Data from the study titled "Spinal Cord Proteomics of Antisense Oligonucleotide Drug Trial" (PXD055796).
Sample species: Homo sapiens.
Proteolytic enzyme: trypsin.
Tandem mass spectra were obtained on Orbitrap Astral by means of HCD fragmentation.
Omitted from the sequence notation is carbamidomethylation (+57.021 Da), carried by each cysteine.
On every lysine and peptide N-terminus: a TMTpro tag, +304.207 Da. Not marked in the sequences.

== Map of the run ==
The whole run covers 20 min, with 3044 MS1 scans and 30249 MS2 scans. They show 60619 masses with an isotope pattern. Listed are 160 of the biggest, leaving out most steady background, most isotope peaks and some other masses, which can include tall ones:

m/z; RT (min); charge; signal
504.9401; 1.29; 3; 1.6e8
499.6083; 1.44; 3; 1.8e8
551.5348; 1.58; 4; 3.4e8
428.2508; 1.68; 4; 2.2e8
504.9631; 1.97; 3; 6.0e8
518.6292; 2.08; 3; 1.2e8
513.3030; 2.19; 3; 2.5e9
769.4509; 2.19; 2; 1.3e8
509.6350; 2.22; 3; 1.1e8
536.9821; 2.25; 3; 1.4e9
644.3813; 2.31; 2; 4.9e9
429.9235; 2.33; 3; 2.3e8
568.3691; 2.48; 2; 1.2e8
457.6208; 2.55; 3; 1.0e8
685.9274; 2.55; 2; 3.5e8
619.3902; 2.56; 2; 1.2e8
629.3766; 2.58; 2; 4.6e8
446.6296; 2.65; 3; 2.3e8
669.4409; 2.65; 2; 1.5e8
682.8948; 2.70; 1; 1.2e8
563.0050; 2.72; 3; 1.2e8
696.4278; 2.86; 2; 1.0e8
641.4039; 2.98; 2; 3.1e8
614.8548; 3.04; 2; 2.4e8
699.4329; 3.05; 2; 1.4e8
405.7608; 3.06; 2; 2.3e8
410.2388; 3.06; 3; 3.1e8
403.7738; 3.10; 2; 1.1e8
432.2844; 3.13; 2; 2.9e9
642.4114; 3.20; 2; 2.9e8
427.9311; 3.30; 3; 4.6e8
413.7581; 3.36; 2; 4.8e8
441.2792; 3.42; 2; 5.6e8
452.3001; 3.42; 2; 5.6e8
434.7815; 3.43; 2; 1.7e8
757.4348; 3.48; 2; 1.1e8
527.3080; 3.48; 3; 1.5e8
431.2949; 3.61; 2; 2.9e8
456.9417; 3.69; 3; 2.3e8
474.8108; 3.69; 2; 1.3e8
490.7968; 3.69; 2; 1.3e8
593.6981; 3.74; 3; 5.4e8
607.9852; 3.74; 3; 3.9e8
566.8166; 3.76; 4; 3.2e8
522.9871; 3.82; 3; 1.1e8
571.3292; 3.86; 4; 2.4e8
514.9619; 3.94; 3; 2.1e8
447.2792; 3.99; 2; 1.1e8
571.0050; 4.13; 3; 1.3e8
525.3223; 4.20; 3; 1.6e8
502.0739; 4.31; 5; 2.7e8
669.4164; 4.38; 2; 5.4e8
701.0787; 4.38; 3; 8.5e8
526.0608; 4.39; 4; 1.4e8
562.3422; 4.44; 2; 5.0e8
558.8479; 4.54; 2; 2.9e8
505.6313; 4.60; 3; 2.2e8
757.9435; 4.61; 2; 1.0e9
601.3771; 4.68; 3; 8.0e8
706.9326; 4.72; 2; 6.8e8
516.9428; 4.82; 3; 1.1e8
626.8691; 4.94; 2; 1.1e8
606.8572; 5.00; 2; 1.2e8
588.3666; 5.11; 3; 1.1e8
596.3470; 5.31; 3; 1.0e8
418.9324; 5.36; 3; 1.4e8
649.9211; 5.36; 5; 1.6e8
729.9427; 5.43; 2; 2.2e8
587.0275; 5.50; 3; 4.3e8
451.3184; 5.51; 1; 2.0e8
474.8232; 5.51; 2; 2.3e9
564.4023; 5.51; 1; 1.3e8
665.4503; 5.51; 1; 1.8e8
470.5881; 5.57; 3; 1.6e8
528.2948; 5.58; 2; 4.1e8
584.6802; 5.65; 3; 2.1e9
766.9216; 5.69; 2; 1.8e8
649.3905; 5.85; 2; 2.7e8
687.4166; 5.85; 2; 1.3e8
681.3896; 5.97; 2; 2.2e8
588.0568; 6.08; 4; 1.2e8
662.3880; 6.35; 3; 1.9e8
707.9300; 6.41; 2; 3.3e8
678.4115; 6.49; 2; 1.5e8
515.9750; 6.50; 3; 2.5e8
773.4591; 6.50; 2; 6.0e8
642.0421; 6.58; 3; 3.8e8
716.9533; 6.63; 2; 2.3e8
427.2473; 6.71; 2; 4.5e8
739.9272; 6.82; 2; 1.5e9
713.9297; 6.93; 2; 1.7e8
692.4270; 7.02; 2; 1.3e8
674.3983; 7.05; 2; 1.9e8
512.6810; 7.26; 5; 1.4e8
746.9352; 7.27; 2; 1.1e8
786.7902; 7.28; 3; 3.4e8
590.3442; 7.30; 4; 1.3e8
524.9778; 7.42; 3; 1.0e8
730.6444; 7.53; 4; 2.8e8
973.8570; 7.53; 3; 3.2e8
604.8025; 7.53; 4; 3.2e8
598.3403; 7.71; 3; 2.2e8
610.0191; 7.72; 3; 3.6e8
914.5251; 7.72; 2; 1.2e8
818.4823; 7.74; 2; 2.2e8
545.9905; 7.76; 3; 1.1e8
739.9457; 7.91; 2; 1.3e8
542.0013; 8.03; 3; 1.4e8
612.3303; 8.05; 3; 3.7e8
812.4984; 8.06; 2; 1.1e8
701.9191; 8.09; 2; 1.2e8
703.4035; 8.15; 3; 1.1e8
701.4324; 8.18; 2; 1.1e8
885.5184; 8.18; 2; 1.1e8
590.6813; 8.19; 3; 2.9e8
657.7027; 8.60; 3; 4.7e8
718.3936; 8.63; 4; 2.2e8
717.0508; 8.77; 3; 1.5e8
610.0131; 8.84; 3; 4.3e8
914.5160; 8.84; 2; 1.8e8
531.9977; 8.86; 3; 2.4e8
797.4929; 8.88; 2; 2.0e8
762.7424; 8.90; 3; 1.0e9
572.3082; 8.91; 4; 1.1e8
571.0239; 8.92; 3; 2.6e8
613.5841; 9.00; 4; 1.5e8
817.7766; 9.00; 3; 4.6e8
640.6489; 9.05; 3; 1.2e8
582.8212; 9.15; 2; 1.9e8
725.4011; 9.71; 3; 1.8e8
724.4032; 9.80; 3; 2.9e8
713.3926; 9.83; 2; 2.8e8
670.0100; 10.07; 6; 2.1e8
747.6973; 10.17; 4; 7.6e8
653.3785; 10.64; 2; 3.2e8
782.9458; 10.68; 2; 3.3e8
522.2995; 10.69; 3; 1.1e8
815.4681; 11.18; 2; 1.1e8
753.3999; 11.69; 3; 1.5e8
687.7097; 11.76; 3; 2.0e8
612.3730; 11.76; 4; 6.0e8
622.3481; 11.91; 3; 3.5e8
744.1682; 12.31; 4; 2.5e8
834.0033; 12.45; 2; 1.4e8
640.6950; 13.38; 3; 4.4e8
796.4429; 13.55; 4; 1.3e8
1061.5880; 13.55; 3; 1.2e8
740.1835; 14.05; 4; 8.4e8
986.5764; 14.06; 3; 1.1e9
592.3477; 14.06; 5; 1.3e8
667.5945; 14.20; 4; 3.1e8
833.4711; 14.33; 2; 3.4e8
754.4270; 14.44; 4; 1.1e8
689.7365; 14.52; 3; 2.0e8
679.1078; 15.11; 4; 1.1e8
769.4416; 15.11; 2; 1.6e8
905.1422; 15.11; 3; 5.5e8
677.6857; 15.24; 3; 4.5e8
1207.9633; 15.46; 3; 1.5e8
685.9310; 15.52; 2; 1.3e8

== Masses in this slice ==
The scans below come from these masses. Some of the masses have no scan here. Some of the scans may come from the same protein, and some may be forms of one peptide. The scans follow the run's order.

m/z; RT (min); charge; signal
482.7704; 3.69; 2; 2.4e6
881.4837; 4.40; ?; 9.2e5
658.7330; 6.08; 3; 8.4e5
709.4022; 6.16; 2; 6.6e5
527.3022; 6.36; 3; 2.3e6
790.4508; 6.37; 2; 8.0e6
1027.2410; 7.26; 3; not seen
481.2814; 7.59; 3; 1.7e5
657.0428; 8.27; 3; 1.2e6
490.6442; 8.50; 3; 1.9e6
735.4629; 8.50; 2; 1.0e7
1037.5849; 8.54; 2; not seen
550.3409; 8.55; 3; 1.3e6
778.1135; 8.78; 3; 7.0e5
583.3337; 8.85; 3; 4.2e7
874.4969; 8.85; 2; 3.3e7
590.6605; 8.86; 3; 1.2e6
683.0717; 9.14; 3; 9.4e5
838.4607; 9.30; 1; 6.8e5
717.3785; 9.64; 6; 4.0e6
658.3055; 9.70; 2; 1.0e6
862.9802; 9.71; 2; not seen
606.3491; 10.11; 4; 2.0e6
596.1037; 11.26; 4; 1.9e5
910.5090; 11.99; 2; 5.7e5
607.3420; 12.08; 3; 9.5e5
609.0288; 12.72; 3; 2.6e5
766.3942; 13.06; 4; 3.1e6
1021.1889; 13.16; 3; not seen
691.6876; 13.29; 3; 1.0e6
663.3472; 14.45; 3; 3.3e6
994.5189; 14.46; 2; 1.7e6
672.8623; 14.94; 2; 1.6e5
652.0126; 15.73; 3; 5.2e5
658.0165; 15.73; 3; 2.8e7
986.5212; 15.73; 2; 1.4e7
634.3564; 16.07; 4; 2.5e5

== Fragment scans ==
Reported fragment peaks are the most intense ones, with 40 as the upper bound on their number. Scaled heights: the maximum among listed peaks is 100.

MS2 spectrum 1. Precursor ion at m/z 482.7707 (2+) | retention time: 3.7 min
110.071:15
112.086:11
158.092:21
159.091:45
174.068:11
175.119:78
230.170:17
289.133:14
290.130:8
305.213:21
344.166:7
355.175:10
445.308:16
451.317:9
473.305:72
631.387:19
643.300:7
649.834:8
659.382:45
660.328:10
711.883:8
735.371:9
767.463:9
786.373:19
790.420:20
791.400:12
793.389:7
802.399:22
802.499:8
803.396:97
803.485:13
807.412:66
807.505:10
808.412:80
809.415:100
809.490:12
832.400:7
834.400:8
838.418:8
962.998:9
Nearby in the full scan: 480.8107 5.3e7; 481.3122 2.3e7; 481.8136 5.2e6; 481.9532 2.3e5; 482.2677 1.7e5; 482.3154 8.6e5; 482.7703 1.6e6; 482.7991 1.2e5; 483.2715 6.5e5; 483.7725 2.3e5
Best hit: no peptide assigned

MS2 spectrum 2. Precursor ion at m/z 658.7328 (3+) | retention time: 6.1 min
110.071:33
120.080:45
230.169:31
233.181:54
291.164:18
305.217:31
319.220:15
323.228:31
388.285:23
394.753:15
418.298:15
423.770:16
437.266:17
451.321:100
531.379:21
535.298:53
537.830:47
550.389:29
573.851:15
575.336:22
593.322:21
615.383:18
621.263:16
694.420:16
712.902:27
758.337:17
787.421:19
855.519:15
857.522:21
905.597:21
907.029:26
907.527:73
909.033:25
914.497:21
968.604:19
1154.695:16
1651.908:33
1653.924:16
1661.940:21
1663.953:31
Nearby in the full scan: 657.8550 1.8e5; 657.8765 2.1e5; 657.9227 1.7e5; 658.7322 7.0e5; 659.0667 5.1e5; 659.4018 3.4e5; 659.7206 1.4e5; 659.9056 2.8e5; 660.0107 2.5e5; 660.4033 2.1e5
Best hit: CKGDLLEVK
P(correct): 90%
Assignments: y1 (451.321), b4(2+) (535.298), y2 (550.389), b7(2+) (712.902), y5 (905.597)

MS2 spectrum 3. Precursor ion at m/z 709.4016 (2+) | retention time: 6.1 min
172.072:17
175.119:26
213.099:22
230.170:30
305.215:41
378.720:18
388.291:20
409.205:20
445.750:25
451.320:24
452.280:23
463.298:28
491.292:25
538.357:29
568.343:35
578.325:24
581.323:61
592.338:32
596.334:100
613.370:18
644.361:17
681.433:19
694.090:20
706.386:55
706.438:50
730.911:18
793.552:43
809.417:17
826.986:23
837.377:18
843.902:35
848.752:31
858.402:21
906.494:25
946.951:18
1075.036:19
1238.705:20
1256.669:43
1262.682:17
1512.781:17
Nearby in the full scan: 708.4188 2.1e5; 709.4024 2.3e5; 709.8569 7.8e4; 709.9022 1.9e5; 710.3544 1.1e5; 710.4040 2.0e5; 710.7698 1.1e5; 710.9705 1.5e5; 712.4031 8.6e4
Best hit: FEMPASK
P(correct): 99%
Assignments: tag ion (305.215), y1 (451.320), b1 (452.280), y2 (538.357), b2 (581.323), y4 (706.438), b4 (809.417)

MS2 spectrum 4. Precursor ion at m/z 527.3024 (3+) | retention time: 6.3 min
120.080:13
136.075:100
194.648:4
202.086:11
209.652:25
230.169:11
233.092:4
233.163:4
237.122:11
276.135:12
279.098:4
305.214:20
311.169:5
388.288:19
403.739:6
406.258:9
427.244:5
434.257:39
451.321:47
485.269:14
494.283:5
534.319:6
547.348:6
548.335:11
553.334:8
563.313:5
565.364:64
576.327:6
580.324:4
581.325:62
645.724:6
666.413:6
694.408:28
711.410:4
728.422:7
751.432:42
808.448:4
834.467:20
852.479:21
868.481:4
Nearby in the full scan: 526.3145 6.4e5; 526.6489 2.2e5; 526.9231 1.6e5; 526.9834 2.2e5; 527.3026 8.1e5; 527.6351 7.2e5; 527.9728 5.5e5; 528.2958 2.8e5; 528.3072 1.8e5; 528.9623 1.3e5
Best hit: EFLGTYNK
P(correct): 99%
Assignments: immonium F (120.080), immonium Y (136.075), tag ion (305.214), a1 (406.258), b1 (434.257), y1 (451.321), y2-18 (547.348), y2-17 (548.335), a2 (553.334), b2-18 (563.313), y2 (565.364), b2 (581.325), a3 (666.413), b3 (694.408), y3 (728.422), b4 (751.432), b5-18 (834.467), b5 (852.479), y5-18 (868.481)

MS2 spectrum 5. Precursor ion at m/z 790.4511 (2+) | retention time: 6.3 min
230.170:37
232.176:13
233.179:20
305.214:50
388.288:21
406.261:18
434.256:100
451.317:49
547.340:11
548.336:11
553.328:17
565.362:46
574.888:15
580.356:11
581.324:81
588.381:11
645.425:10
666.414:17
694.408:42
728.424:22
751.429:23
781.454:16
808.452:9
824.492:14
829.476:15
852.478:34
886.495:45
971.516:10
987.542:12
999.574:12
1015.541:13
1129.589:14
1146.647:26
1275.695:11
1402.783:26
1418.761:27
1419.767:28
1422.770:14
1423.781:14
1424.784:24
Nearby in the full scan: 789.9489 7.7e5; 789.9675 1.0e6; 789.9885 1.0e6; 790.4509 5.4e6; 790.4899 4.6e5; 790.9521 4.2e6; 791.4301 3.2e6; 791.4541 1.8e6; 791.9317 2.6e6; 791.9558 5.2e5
Same neutral mass as scan 4, at another charge and at about the same time. Shared peaks include that scan's b1, b2, b3, b4, b5, y1, y2 and y3.
Best hit: EFLGTYNK
P(correct): 99%
Assignments: tag ion (305.214), a1 (406.261), b1 (434.256), y1 (451.317), y2-17 (548.336), a2 (553.328), y2 (565.362), b2 (581.324), a3 (666.414), b3 (694.408), y3 (728.424), b4 (751.429), y4 (829.476), b5 (852.478), y5 (886.495), a6 (987.542), y6 (999.574), b6 (1015.541), b7 (1129.589), y7 (1146.647)

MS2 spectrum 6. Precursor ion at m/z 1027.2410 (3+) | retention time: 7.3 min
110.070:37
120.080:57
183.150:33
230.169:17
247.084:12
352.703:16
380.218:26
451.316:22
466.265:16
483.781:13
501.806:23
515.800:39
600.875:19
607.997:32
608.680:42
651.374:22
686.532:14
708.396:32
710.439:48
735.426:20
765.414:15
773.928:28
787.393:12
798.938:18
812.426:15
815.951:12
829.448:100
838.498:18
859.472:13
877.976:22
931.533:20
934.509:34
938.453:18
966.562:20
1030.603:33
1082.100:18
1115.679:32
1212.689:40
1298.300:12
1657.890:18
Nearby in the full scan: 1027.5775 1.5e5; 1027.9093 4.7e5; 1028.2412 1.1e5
Best hit: RNENLVITGNNQPIVFQQGTTK
P(correct): 99%
Assignments: immonium F (120.080), b3(2+) (352.703), y1 (451.316), b5(2+) (466.265), y6(2+) (483.781), b6(2+) (515.800), b9(2+) (651.374), b10(2+) (708.396), y4 (710.439), b11(2+) (765.414), b12(2+) (829.448), y5 (838.498), b13(2+) (877.976), b5 (931.533), b14(2+) (934.509), y6 (966.562), b6 (1030.603), y8 (1212.689), b12 (1657.890)

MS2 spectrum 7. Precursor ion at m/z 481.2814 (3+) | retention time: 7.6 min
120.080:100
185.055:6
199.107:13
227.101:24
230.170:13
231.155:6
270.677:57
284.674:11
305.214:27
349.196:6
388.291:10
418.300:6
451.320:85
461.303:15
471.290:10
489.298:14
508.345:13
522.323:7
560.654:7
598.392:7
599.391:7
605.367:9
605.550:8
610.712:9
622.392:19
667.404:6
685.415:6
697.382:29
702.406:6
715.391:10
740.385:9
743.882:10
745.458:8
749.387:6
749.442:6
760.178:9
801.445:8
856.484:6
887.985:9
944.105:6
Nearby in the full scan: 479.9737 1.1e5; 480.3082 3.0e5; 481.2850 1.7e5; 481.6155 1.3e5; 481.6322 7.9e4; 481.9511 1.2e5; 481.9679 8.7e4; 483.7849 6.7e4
Best hit: GTAYFFK
P(correct): 90%
Assignments: immonium F (120.080), tag ion (305.214), y1 (451.320), y2 (598.392), b4 (697.382), y3 (745.458)

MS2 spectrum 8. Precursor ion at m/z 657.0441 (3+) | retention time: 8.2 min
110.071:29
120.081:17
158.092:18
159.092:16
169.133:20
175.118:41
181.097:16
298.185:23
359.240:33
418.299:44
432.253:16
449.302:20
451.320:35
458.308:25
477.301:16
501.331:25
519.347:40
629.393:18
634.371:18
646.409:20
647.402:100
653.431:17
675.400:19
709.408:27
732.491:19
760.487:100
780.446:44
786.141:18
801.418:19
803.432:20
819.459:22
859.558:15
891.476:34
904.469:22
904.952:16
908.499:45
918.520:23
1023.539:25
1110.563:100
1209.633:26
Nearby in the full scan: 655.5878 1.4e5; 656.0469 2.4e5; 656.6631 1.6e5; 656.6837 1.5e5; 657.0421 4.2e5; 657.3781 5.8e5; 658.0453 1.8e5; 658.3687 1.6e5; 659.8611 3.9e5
Best hit: ITQLVSDQANHVLAR
P(correct): 99%
Assignments: immonium H (110.071), y1-17 (158.092), y1 (175.118), y5(2+) (298.185), y3 (359.240), b1 (418.299), y4 (458.308), b2-18 (501.331), b2 (519.347), b3-18 (629.393), b3 (647.402), y6 (709.408), a4 (732.491), b4 (760.487), y7 (780.446), b5 (859.558), y8-17 (891.476), y8 (908.499), y9 (1023.539), y10 (1110.563), y11 (1209.633)

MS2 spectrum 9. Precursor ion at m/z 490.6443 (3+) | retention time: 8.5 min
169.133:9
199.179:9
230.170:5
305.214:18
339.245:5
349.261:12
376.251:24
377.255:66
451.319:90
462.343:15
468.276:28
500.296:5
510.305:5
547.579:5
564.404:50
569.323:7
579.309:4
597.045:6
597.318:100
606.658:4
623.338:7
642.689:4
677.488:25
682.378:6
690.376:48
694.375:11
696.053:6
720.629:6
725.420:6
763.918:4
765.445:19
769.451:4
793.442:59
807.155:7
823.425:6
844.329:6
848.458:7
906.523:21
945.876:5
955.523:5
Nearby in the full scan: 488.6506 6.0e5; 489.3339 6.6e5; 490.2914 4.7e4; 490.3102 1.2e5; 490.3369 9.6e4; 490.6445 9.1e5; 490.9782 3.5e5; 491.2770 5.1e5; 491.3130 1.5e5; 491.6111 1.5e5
Best hit: YEPVLLK
P(correct): 99%
Assignments: tag ion (305.214), y3(2+) (339.245), y1 (451.319), b1 (468.276), y2 (564.404), a2 (569.323), b2-18 (579.309), b2 (597.318), y3 (677.488), b3 (694.375), a4 (765.445), b4 (793.442), b5 (906.523)

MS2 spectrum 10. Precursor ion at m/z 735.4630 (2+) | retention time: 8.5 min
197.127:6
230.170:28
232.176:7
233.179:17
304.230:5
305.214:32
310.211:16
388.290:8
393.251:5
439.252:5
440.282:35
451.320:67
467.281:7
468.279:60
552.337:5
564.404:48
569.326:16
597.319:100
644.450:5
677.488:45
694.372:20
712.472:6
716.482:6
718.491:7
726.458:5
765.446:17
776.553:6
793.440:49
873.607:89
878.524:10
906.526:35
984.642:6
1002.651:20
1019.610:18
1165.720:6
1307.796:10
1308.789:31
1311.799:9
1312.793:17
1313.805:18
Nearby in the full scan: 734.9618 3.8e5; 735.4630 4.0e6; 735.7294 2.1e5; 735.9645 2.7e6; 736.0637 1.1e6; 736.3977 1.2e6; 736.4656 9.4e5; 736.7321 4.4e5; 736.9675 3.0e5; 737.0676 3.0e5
Same neutral mass as scan 9, in a different charge state and at about the same time. The peaks in common include that scan's b1, b2, b3, b4, b5, y1, y2 and y3.
Best hit: YEPVLLK
P(correct): 99%
Assignments: PV internal (197.127), tag ion (305.214), PVL internal (310.211), EPVL internal (439.252), a1 (440.282), y1 (451.320), b1 (468.279), y2 (564.404), a2 (569.326), b2 (597.319), y3 (677.488), b3 (694.372), p-18(2+) (726.458), a4 (765.446), y4 (776.553), b4 (793.440), y5 (873.607), a5 (878.524), b5 (906.526), y6-18 (984.642), y6 (1002.651), b6 (1019.610)

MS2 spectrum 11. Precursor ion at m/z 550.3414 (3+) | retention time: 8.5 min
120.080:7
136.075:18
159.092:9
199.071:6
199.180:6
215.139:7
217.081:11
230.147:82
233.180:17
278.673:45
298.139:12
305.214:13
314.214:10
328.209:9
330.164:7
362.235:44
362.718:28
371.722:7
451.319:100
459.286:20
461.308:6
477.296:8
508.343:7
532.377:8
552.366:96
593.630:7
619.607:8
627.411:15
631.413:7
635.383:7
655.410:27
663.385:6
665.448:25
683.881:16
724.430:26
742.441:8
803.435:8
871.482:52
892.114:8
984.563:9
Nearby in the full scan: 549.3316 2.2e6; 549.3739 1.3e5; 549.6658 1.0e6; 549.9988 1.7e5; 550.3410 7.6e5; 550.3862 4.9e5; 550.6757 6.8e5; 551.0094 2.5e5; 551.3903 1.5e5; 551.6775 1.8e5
Best hit: RCLHILTK
P(correct): 95%
Assignments: tag ion (305.214), y1 (451.319), b1 (461.308), y2 (552.366), y3 (665.448), b4 (871.482), b5 (984.563)

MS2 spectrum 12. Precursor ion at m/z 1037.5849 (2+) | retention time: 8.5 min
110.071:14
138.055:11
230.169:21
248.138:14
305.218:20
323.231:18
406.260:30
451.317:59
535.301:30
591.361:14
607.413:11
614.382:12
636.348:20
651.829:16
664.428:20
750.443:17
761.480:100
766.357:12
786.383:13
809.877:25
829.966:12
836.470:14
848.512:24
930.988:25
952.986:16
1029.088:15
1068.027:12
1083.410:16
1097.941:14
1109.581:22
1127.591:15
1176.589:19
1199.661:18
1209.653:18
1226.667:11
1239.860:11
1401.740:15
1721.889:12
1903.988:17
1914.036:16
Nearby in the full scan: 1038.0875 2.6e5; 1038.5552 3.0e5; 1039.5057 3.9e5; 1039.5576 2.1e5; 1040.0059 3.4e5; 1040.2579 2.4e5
Best hit: TETISFGSVSPGGVK
P(correct): 99%
Assignments: b1 (406.260), y1 (451.317), b2 (535.301), y3 (607.413), b3 (636.348), y4 (664.428), y5 (761.480), b5 (836.470), y6 (848.512), b8-18 (1109.581), b8 (1127.591), b9 (1226.667)

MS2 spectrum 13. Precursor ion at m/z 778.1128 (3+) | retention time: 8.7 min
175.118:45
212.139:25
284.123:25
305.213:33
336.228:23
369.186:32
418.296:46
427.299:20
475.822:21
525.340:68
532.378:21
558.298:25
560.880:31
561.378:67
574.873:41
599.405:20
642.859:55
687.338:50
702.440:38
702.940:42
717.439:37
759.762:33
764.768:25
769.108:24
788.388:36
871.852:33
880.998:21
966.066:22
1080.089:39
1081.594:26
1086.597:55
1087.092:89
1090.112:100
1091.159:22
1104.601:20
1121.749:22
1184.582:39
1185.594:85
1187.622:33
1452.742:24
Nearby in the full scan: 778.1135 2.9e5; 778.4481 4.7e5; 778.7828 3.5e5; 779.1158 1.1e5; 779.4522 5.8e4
Best hit: LPRPLPAVPGELTEATPNR
P(correct): 90%
Assignments: y1 (175.118), PGE internal (284.123), tag ion (305.213), b3(2+) (336.228), y3-17 (369.186), b1 (418.296), b7(2+) (525.340), y5 (558.298), b8(2+) (574.873), y6 (687.338), y7 (788.388), y11 (1184.582)

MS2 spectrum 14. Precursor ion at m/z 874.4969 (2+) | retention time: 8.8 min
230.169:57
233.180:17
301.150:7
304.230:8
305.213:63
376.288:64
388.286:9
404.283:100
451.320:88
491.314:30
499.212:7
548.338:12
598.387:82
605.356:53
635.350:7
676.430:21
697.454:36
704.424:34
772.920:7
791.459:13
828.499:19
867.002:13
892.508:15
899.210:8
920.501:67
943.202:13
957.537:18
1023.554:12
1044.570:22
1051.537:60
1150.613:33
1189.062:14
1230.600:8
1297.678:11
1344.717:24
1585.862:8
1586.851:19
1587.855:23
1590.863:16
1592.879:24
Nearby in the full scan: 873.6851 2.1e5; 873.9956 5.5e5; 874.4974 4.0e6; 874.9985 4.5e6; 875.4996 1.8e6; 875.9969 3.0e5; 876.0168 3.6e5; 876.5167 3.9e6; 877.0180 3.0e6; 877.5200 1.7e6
Best hit: VSGGVSEMVFK
P(correct): 99%
Assignments: SGGV internal (301.150), tag ion (305.213), a1 (376.288), b1 (404.283), y1 (451.320), b2 (491.314), b3 (548.338), y2 (598.387), b4 (605.356), a5 (676.430), y3 (697.454), b5 (704.424), b6 (791.459), y4 (828.499), a7 (892.508), b7 (920.501), y5 (957.537), y6 (1044.570), b8 (1051.537), b9 (1150.613), b10 (1297.678), y10 (1344.717)

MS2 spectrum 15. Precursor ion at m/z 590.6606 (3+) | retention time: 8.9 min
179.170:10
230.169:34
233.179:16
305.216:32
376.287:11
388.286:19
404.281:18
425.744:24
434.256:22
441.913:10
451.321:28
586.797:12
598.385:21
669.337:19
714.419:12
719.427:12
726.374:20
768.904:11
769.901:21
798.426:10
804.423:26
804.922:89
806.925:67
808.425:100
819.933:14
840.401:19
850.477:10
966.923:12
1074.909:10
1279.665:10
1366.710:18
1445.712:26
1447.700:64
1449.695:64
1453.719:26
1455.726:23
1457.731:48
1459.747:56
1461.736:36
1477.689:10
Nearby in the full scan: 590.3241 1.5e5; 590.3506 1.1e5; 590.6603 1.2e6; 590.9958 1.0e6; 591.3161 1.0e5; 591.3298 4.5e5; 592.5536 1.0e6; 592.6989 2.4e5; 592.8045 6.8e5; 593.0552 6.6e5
Best hit: none found

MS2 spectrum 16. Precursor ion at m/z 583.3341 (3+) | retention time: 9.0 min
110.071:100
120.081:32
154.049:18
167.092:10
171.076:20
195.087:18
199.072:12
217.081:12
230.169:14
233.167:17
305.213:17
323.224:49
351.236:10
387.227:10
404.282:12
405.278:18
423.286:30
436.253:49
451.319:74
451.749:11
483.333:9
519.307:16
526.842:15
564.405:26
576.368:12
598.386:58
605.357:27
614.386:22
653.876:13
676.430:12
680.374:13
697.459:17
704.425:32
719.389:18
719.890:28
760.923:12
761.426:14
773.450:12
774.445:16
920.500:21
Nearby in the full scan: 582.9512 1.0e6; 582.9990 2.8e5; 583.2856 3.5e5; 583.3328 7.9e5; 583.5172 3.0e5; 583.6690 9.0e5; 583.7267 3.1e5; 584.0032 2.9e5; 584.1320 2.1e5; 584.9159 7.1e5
Same neutral mass as scan 14, at another charge and at about the same time. Shared peaks include scan 14's b1, b4, b5, b7, y1, y2 and y3.
Best hit: VSGGVSEMVFK
P(correct): 99%
Assignments: immonium F (120.081), tag ion (305.213), b1 (404.282), y1 (451.319), y2 (598.386), b4 (605.357), a5 (676.430), y3 (697.459), b5 (704.425), b6-18 (773.450), b7 (920.500)

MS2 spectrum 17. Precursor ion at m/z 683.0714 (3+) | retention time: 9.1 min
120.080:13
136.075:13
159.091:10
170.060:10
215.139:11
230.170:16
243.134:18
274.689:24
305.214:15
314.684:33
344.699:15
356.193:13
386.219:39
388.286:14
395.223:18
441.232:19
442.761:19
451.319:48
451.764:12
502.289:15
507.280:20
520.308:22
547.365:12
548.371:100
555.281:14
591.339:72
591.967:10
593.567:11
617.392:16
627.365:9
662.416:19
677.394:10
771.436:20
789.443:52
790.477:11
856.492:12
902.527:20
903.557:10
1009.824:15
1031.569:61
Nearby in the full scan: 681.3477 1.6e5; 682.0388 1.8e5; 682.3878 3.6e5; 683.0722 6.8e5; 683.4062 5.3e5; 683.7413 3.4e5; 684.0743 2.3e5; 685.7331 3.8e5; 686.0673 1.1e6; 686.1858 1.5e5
Best hit: SQAPTLELLQNPK
P(correct): 99%
Assignments: TL internal (215.139), LE internal (243.134), y2(2+) (274.689), tag ion (305.214), LQN internal (356.193), PTLE internal (441.232), y1 (451.319), b2-18 (502.289), b2 (520.308), y2 (548.371), b3 (591.339), y3 (662.416), p-17(3+) (677.394), b5-18 (771.436), b5 (789.443), y4 (790.477), b6 (902.527), y5 (903.557), b7 (1031.569)

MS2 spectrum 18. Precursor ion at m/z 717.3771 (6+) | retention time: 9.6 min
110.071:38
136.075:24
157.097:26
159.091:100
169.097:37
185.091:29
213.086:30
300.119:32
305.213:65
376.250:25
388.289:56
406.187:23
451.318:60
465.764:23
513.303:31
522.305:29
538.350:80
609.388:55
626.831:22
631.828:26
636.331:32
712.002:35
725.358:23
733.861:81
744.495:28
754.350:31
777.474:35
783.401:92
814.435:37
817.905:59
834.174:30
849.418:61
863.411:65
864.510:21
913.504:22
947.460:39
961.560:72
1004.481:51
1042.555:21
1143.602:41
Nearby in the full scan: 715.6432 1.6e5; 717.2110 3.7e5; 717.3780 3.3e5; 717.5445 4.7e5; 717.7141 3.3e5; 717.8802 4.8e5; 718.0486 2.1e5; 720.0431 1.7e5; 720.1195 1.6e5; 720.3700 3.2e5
Best hit: AFQYVETHGEVCPANWTPDSPTIKPSPAASK selected as M+1
P(correct): 99%
Assignments: immonium H (110.071), immonium Y (136.075), SP-28 internal (157.097), immonium W (159.091), PA internal (169.097), SP internal (185.091), PD internal (213.086), PDS internal (300.119), tag ion (305.213), b1 (376.250), y1 (451.318), y2 (538.350), y3 (609.388), b8-18(2+) (631.828), b10-17(2+) (725.358), b10(2+) (733.861), PTIK internal (744.495), y5 (777.474), b11(2+) (783.401), b4 (814.435), b12(2+) (863.411), y6 (864.510), b5 (913.504), b14(2+) (947.460), y7 (961.560), b15(2+) (1004.481), b6 (1042.555), b7 (1143.602)

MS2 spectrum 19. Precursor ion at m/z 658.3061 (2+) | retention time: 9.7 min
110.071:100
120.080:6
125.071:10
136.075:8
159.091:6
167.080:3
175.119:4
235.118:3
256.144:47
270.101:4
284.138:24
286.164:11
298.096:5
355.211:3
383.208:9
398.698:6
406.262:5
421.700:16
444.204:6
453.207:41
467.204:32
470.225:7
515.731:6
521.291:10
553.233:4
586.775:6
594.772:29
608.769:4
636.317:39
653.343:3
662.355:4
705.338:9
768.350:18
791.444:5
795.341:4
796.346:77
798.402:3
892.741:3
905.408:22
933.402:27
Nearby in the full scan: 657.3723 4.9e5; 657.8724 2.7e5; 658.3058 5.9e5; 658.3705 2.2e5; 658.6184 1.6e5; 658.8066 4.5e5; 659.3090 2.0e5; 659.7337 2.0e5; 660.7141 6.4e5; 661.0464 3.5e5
Best hit: not identified

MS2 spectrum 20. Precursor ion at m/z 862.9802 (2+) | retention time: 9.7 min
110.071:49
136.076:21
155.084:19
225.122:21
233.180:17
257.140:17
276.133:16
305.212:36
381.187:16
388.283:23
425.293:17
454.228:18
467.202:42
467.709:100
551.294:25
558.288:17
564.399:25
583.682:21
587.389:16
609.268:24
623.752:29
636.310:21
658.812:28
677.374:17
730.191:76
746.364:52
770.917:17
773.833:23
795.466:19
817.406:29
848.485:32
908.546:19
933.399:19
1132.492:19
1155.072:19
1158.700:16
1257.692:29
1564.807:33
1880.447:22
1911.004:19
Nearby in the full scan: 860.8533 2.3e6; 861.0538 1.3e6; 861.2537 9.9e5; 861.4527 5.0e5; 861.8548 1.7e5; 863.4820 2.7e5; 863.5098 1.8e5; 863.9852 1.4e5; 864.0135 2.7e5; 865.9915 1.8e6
Best hit: YYDAIACLK
P(correct): 99%
Assignments: immonium Y (136.076), tag ion (305.212), y2 (564.399), b3 (746.364), y4 (795.466), b4 (817.406), y5 (908.546), y8 (1257.692)

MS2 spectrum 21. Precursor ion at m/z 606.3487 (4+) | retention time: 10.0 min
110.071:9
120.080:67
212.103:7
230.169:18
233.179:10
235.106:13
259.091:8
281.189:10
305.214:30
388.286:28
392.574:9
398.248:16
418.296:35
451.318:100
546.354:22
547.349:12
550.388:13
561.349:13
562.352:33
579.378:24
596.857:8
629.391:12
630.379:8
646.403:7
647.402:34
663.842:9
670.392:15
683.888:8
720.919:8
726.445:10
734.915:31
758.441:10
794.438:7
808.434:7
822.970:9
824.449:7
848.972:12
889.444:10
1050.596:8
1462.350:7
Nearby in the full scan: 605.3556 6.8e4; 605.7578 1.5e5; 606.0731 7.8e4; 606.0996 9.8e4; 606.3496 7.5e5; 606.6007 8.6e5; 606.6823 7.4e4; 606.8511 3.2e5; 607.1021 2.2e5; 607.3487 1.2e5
Best hit: LQTMKEELDFQK
P(correct): 99%
Assignments: immonium F (120.080), EE internal (259.091), tag ion (305.214), b1 (418.296), y1 (451.318), b2 (546.354), y2-17 (562.352), y2 (579.378), b3-18 (629.391), b3-17 (630.379), b3 (647.402), b6(2+) (670.392), y3 (726.445), b7(2+) (734.915), TMKE internal (794.438), y8(2+) (822.970), y4-17 (824.449), b9(2+) (848.972)

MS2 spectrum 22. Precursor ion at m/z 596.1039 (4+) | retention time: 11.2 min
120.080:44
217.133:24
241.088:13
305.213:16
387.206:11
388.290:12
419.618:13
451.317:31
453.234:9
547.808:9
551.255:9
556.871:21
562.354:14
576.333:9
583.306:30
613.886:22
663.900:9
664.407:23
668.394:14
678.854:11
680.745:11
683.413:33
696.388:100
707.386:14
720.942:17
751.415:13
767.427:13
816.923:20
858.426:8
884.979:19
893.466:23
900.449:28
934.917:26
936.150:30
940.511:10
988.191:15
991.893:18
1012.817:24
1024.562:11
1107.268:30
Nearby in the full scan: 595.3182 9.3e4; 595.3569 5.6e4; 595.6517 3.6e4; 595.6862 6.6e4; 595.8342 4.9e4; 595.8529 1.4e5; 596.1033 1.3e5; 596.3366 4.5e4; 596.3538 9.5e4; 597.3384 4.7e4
Best hit: YDLPFITDEVKK selected as M+1
P(correct): 99%
Assignments: immonium F (120.080), tag ion (305.213), y1 (451.317), b2 (583.306), y5(2+) (613.886), y6(2+) (664.407), a3 (668.394), b3 (696.388), y7(2+) (720.942), b5 (940.511)

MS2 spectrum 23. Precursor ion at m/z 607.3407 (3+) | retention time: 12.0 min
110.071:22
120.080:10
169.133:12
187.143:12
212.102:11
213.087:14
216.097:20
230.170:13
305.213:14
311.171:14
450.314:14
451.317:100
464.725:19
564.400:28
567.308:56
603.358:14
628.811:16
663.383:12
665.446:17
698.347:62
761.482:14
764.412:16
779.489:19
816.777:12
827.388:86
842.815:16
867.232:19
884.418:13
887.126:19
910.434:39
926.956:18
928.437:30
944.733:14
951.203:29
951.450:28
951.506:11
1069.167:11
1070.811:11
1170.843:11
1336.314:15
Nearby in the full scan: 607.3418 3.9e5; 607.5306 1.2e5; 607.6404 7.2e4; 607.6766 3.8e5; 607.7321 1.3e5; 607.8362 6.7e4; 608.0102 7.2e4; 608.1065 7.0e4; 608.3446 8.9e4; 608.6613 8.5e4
Best hit: DFMETLNTLK
P(correct): 99%
Assignments: immonium F (120.080), NT internal (216.097), tag ion (305.213), y1 (451.317), y2 (564.400), b2 (567.308), y3 (665.446), b3 (698.347), y4-18 (761.482), y4 (779.489), b4 (827.388), b5 (928.437)

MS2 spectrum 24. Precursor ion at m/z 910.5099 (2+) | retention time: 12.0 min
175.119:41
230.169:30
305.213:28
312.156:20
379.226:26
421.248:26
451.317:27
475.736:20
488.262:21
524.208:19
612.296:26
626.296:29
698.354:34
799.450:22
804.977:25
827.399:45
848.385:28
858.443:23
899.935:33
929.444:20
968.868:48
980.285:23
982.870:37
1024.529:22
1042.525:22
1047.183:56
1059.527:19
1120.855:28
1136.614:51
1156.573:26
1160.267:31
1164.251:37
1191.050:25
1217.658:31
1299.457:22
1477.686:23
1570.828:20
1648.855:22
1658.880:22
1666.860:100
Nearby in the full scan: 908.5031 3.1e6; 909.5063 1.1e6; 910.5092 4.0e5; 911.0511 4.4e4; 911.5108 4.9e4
The same neutral mass as scan 23, at another charge and at about the same time. Recurring here: scan 23's b3, b4 and y1.
Best hit: DFMETLNTLK
P(correct): 90%
Assignments: tag ion (305.213), y1 (451.317), b3 (698.354), b4 (827.399)

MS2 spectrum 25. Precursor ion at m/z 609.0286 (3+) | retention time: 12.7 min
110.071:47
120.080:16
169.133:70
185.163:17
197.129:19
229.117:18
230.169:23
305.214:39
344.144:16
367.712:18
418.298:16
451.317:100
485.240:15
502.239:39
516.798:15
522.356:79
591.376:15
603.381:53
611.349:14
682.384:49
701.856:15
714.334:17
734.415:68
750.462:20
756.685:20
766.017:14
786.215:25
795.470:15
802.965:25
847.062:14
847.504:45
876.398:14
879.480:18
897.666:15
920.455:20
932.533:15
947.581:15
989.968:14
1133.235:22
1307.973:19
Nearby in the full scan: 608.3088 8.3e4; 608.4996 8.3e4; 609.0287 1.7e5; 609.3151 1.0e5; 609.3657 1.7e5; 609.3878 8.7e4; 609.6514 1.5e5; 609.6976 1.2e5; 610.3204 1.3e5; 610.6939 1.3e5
Best hit: LGQMLVEDIAK
P(correct): 99%
Assignments: tag ion (305.214), VED internal (344.144), b1 (418.298), y1 (451.317), y2 (522.356), b3 (603.381), b4 (734.415), y4 (750.462), b5 (847.504)

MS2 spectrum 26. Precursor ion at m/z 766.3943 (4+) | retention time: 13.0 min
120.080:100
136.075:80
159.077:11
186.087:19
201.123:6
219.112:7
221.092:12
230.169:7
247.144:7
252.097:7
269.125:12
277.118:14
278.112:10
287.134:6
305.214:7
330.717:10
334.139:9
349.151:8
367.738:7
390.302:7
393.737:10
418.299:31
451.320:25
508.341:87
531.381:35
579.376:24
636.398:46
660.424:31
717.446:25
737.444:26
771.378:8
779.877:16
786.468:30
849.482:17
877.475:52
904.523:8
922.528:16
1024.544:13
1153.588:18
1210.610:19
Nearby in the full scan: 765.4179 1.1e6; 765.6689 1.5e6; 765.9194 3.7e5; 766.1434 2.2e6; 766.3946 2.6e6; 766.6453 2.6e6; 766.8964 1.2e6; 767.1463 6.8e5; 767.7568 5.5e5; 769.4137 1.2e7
Best hit: LIEGCFEGYNATVFAYGQTGAGK selected as M+1
P(correct): 99%
Assignments: immonium F (120.080), immonium Y (136.075), TG internal (159.077), NA internal (186.087), TV internal (201.123), FA internal (219.112), GY internal (221.092), VF internal (247.144), NAT-18 internal (269.125), FE internal (277.118), YN internal (278.112), NAT internal (287.134), tag ion (305.214), FEG internal (334.139), YNA internal (349.151), a1 (390.302), b1 (418.299), y1 (451.320), y2 (508.341), b2 (531.381), y3 (579.376), y4 (636.398), b3 (660.424), b4 (717.446), y5 (737.444), a5 (849.482), b5 (877.475), y7-18 (904.523), y7 (922.528), b6 (1024.544), b7 (1153.588), b8 (1210.610)

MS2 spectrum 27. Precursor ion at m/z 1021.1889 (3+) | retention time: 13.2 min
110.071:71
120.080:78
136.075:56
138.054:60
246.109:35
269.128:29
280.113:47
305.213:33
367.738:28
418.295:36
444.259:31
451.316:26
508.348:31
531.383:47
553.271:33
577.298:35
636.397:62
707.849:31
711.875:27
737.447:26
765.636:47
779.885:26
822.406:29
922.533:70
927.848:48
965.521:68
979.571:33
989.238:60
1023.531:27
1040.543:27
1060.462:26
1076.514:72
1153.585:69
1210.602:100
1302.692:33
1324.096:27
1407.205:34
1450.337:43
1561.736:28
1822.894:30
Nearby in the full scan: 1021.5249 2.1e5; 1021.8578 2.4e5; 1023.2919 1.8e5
Best hit: LIEGCFEGYNATVFAYGQTGAGK
P(correct): 90%
Assignments: immonium F (120.080), immonium Y (136.075), tag ion (305.213), b1 (418.295), y1 (451.316), y2 (508.348), b2 (531.383), y4 (636.397), y5 (737.447), y7 (922.533), b7 (1153.585), b8 (1210.602)

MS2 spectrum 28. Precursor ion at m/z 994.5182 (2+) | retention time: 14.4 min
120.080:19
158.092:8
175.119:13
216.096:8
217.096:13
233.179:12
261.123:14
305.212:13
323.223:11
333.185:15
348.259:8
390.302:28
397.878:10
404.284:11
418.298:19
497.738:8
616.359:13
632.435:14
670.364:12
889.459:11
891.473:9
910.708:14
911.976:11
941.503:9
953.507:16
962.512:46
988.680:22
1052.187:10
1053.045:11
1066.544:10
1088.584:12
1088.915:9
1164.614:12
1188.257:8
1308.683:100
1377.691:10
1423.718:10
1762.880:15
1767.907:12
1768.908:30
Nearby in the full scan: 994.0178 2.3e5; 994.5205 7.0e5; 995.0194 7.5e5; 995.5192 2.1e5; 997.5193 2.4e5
Best hit: LM[Oxidation]DGSEIFSLLESAR
P(correct): 99%
Assignments: immonium F (120.080), y1-17 (158.092), y1 (175.119), tag ion (305.212), y3 (333.185), a1 (390.302), b1 (418.298), b3-64 (616.359), b6-64 (889.459), b7 (1066.544), y10 (1164.614), y12 (1308.683), y13 (1423.718)

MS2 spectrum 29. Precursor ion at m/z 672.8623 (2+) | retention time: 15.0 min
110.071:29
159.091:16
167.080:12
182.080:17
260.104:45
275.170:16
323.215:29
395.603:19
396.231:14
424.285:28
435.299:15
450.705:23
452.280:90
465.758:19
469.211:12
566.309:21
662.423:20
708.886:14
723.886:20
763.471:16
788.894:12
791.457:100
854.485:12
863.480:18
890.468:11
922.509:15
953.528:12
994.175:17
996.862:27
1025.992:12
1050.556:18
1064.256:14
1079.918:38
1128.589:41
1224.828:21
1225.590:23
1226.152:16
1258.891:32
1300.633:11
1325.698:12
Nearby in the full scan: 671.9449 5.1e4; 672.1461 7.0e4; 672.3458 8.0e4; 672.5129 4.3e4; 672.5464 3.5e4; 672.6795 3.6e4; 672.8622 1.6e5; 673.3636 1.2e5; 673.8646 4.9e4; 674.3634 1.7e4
Best hit: FPLEMQIY
P(correct): 99%
Assignments: y1 (182.080), a1 (424.285), b1 (452.280), b4 (791.457), b6 (1050.556)

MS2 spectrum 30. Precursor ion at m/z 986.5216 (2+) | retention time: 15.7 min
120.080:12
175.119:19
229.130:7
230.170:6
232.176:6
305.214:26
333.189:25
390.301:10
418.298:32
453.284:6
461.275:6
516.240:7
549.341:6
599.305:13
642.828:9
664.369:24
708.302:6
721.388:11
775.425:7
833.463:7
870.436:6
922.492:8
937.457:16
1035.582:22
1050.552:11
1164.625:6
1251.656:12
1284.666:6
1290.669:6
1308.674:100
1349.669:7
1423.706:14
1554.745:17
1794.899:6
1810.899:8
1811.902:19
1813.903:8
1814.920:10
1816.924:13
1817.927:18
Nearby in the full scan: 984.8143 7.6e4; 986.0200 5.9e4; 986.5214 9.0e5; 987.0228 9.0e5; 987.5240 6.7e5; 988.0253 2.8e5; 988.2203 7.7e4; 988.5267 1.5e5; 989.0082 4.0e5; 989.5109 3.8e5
Relative to scan 28, this peptide measures about 15.99 Da lighter. The peaks in common include scan 28's b1, y1, y3, y10, y12 and y13. Moved by the same mass: scan 28's b7 to 1050.552.
Best hit: LMDGSEIFSLLESAR
P(correct): 99%
Assignments: immonium F (120.080), y1 (175.119), y2-17 (229.130), tag ion (305.214), y3 (333.189), a1 (390.301), b1 (418.298), IFSL internal (461.275), b2 (549.341), b3 (664.369), b4 (721.388), y7 (775.425), y8 (922.492), b6 (937.457), y9 (1035.582), b7 (1050.552), y10 (1164.625), y11 (1251.656), b9 (1284.666), y12-18 (1290.669), y12 (1308.674), y13 (1423.706), y14 (1554.745)

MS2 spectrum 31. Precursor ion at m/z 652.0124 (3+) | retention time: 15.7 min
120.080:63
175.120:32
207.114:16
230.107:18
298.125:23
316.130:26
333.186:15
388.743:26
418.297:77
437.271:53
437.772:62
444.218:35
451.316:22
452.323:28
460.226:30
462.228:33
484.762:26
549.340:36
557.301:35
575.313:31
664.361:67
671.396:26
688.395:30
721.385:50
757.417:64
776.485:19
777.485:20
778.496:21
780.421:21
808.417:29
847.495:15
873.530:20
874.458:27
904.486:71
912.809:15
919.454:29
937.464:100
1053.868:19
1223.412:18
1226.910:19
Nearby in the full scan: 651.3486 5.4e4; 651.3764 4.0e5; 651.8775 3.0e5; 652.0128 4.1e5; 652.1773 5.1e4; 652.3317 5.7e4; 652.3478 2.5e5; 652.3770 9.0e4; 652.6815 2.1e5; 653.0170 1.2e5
Compared with scan 30, the neutral mass is about 18.01 Da lighter. Shared peaks include scan 30's b1, b2, b3, b4, b6, y1 and y3. Shifted by that mass: that scan's y7 to 757.417, y8 to 904.486.
Best hit: LMDGSEIFS[Dehydrated]LLESAR
P(correct): 90%
Assignments: immonium F (120.080), y1 (175.120), y3 (333.186), b1 (418.297), y4-18 (444.218), y4 (462.228), b2 (549.340), y5-18 (557.301), y5 (575.313), b3 (664.361), y6 (688.395), b4 (721.385), y7 (757.417), a5 (780.421), b5 (808.417), y8 (904.486), b6-18 (919.454), b6 (937.464)

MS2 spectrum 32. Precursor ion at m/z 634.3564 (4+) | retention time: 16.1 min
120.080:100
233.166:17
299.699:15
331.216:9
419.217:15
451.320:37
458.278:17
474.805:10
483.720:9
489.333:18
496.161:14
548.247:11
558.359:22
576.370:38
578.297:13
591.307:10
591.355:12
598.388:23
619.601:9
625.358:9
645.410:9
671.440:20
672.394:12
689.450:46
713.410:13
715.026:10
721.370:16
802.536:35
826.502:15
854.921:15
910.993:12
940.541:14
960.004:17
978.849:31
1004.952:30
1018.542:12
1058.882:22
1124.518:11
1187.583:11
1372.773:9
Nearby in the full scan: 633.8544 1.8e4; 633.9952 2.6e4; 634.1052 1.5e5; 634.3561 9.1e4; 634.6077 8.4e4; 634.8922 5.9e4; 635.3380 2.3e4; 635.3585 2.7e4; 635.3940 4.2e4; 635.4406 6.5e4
Best hit: ALSILFEVGTEENLDFK selected as M+1
P(correct): 99%
Assignments: immonium F (120.080), y2(2+) (299.699), y1 (451.320), b2 (489.333), b3-18 (558.359), b3 (576.370), y7-17(2+) (591.307), y2 (598.388), b4-18 (671.440), b4 (689.450), y3 (713.410), b5 (802.536), y4 (826.502), y5 (940.541)

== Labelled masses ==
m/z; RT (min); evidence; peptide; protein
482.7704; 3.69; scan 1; not assigned; -
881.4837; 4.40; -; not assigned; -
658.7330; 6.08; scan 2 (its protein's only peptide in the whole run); CKGDLLEVK; NAA25 (rests on one peptide)
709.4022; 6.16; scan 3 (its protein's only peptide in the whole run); FEMPASK; MTTP (rests on one peptide)
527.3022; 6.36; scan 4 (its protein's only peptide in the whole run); EFLGTYNK; TIMM9 (rests on one peptide)
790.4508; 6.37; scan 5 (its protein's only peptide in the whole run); EFLGTYNK; TIMM9 (rests on one peptide)
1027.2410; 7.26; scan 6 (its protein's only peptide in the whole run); RNENLVITGNNQPIVFQQGTTK; SGCB (rests on one peptide)
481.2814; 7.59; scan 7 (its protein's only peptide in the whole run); GTAYFFK; MMP20 (rests on one peptide)
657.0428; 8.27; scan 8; ITQLVSDQANHVLAR; KIF21A
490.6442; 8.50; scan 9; YEPVLLK; PTPRZ1
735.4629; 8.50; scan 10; YEPVLLK; PTPRZ1
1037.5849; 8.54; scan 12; TETISFGSVSPGGVK; EPB41L3
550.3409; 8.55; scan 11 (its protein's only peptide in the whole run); RCLHILTK; COPG2 (rests on one peptide)
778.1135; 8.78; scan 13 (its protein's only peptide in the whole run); LPRPLPAVPGELTEATPNR; NAGLU (rests on one peptide)
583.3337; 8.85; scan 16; VSGGVSEMVFK; PTPRZ1
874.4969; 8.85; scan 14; VSGGVSEMVFK; PTPRZ1
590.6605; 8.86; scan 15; not assigned; -
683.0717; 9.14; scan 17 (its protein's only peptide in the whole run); SQAPTLELLQNPK; TRIM4 (rests on one peptide)
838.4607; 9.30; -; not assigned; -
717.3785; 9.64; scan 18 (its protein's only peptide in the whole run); AFQYVETHGEVCPANWTPDSPTIKPSPAASK selected as M+1; PRDX3 (rests on one peptide)
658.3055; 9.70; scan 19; not assigned; -
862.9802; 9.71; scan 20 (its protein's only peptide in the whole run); YYDAIACLK; AIP (rests on one peptide)
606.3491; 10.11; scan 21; LQTMKEELDFQK; LMNA
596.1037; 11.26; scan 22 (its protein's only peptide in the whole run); YDLPFITDEVKK selected as M+1; MTTP (rests on one peptide)
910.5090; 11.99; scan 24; DFMETLNTLK; KIF21A (or a close relative)
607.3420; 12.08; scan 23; DFMETLNTLK; KIF21A (or a close relative)
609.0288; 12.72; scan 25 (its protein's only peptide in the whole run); LGQMLVEDIAK; GGT5 (rests on one peptide)
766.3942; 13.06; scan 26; LIEGCFEGYNATVFAYGQTGAGK selected as M+1; KIF21A
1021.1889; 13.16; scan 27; LIEGCFEGYNATVFAYGQTGAGK; KIF21A
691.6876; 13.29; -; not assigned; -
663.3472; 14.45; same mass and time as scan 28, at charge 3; LM[Oxidation]DGSEIFSLLESAR; EPB41L3
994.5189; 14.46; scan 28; LM[Oxidation]DGSEIFSLLESAR; EPB41L3
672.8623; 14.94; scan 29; FPLEMQIY; PTPRZ1
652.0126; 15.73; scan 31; LMDGSEIFS[Dehydrated]LLESAR; EPB41L3
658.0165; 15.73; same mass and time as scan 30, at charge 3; LMDGSEIFSLLESAR; EPB41L3
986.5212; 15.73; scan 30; LMDGSEIFSLLESAR; EPB41L3
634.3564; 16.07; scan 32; ALSILFEVGTEENLDFK selected as M+1; PTPRZ1

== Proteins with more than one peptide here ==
- Scans 3 and 22: 2 peptides of Microsomal triglyceride transfer protein large subunit (MTTP, P55157). These scans cover residues 511-522 and 585-591 of its 894 residues.
- Scans 8, 23, 24, 26 and 27: 3 peptides of Kinesin-like protein KIF21A (KIF21A, Q7Z4S6). These scans cover residues 72-94, 354-363 and 453-467 of its 1674 residues. 1 of the peptides could also come from a close relative.
- Scans 9, 10, 14, 16, 29 and 32: 4 peptides of Receptor-type tyrosine-protein phosphatase zeta (PTPRZ1, P23471). These scans cover residues 112-122, 149-156, 178-194 and 1269-1275 of its 2315 residues.
- Scans 12, 28, 30 and 31: 2 peptides of Band 4.1-like protein 3 (EPB41L3, Q9Y2J2). These scans cover residues 792-806 and 953-967 of its 1087 residues.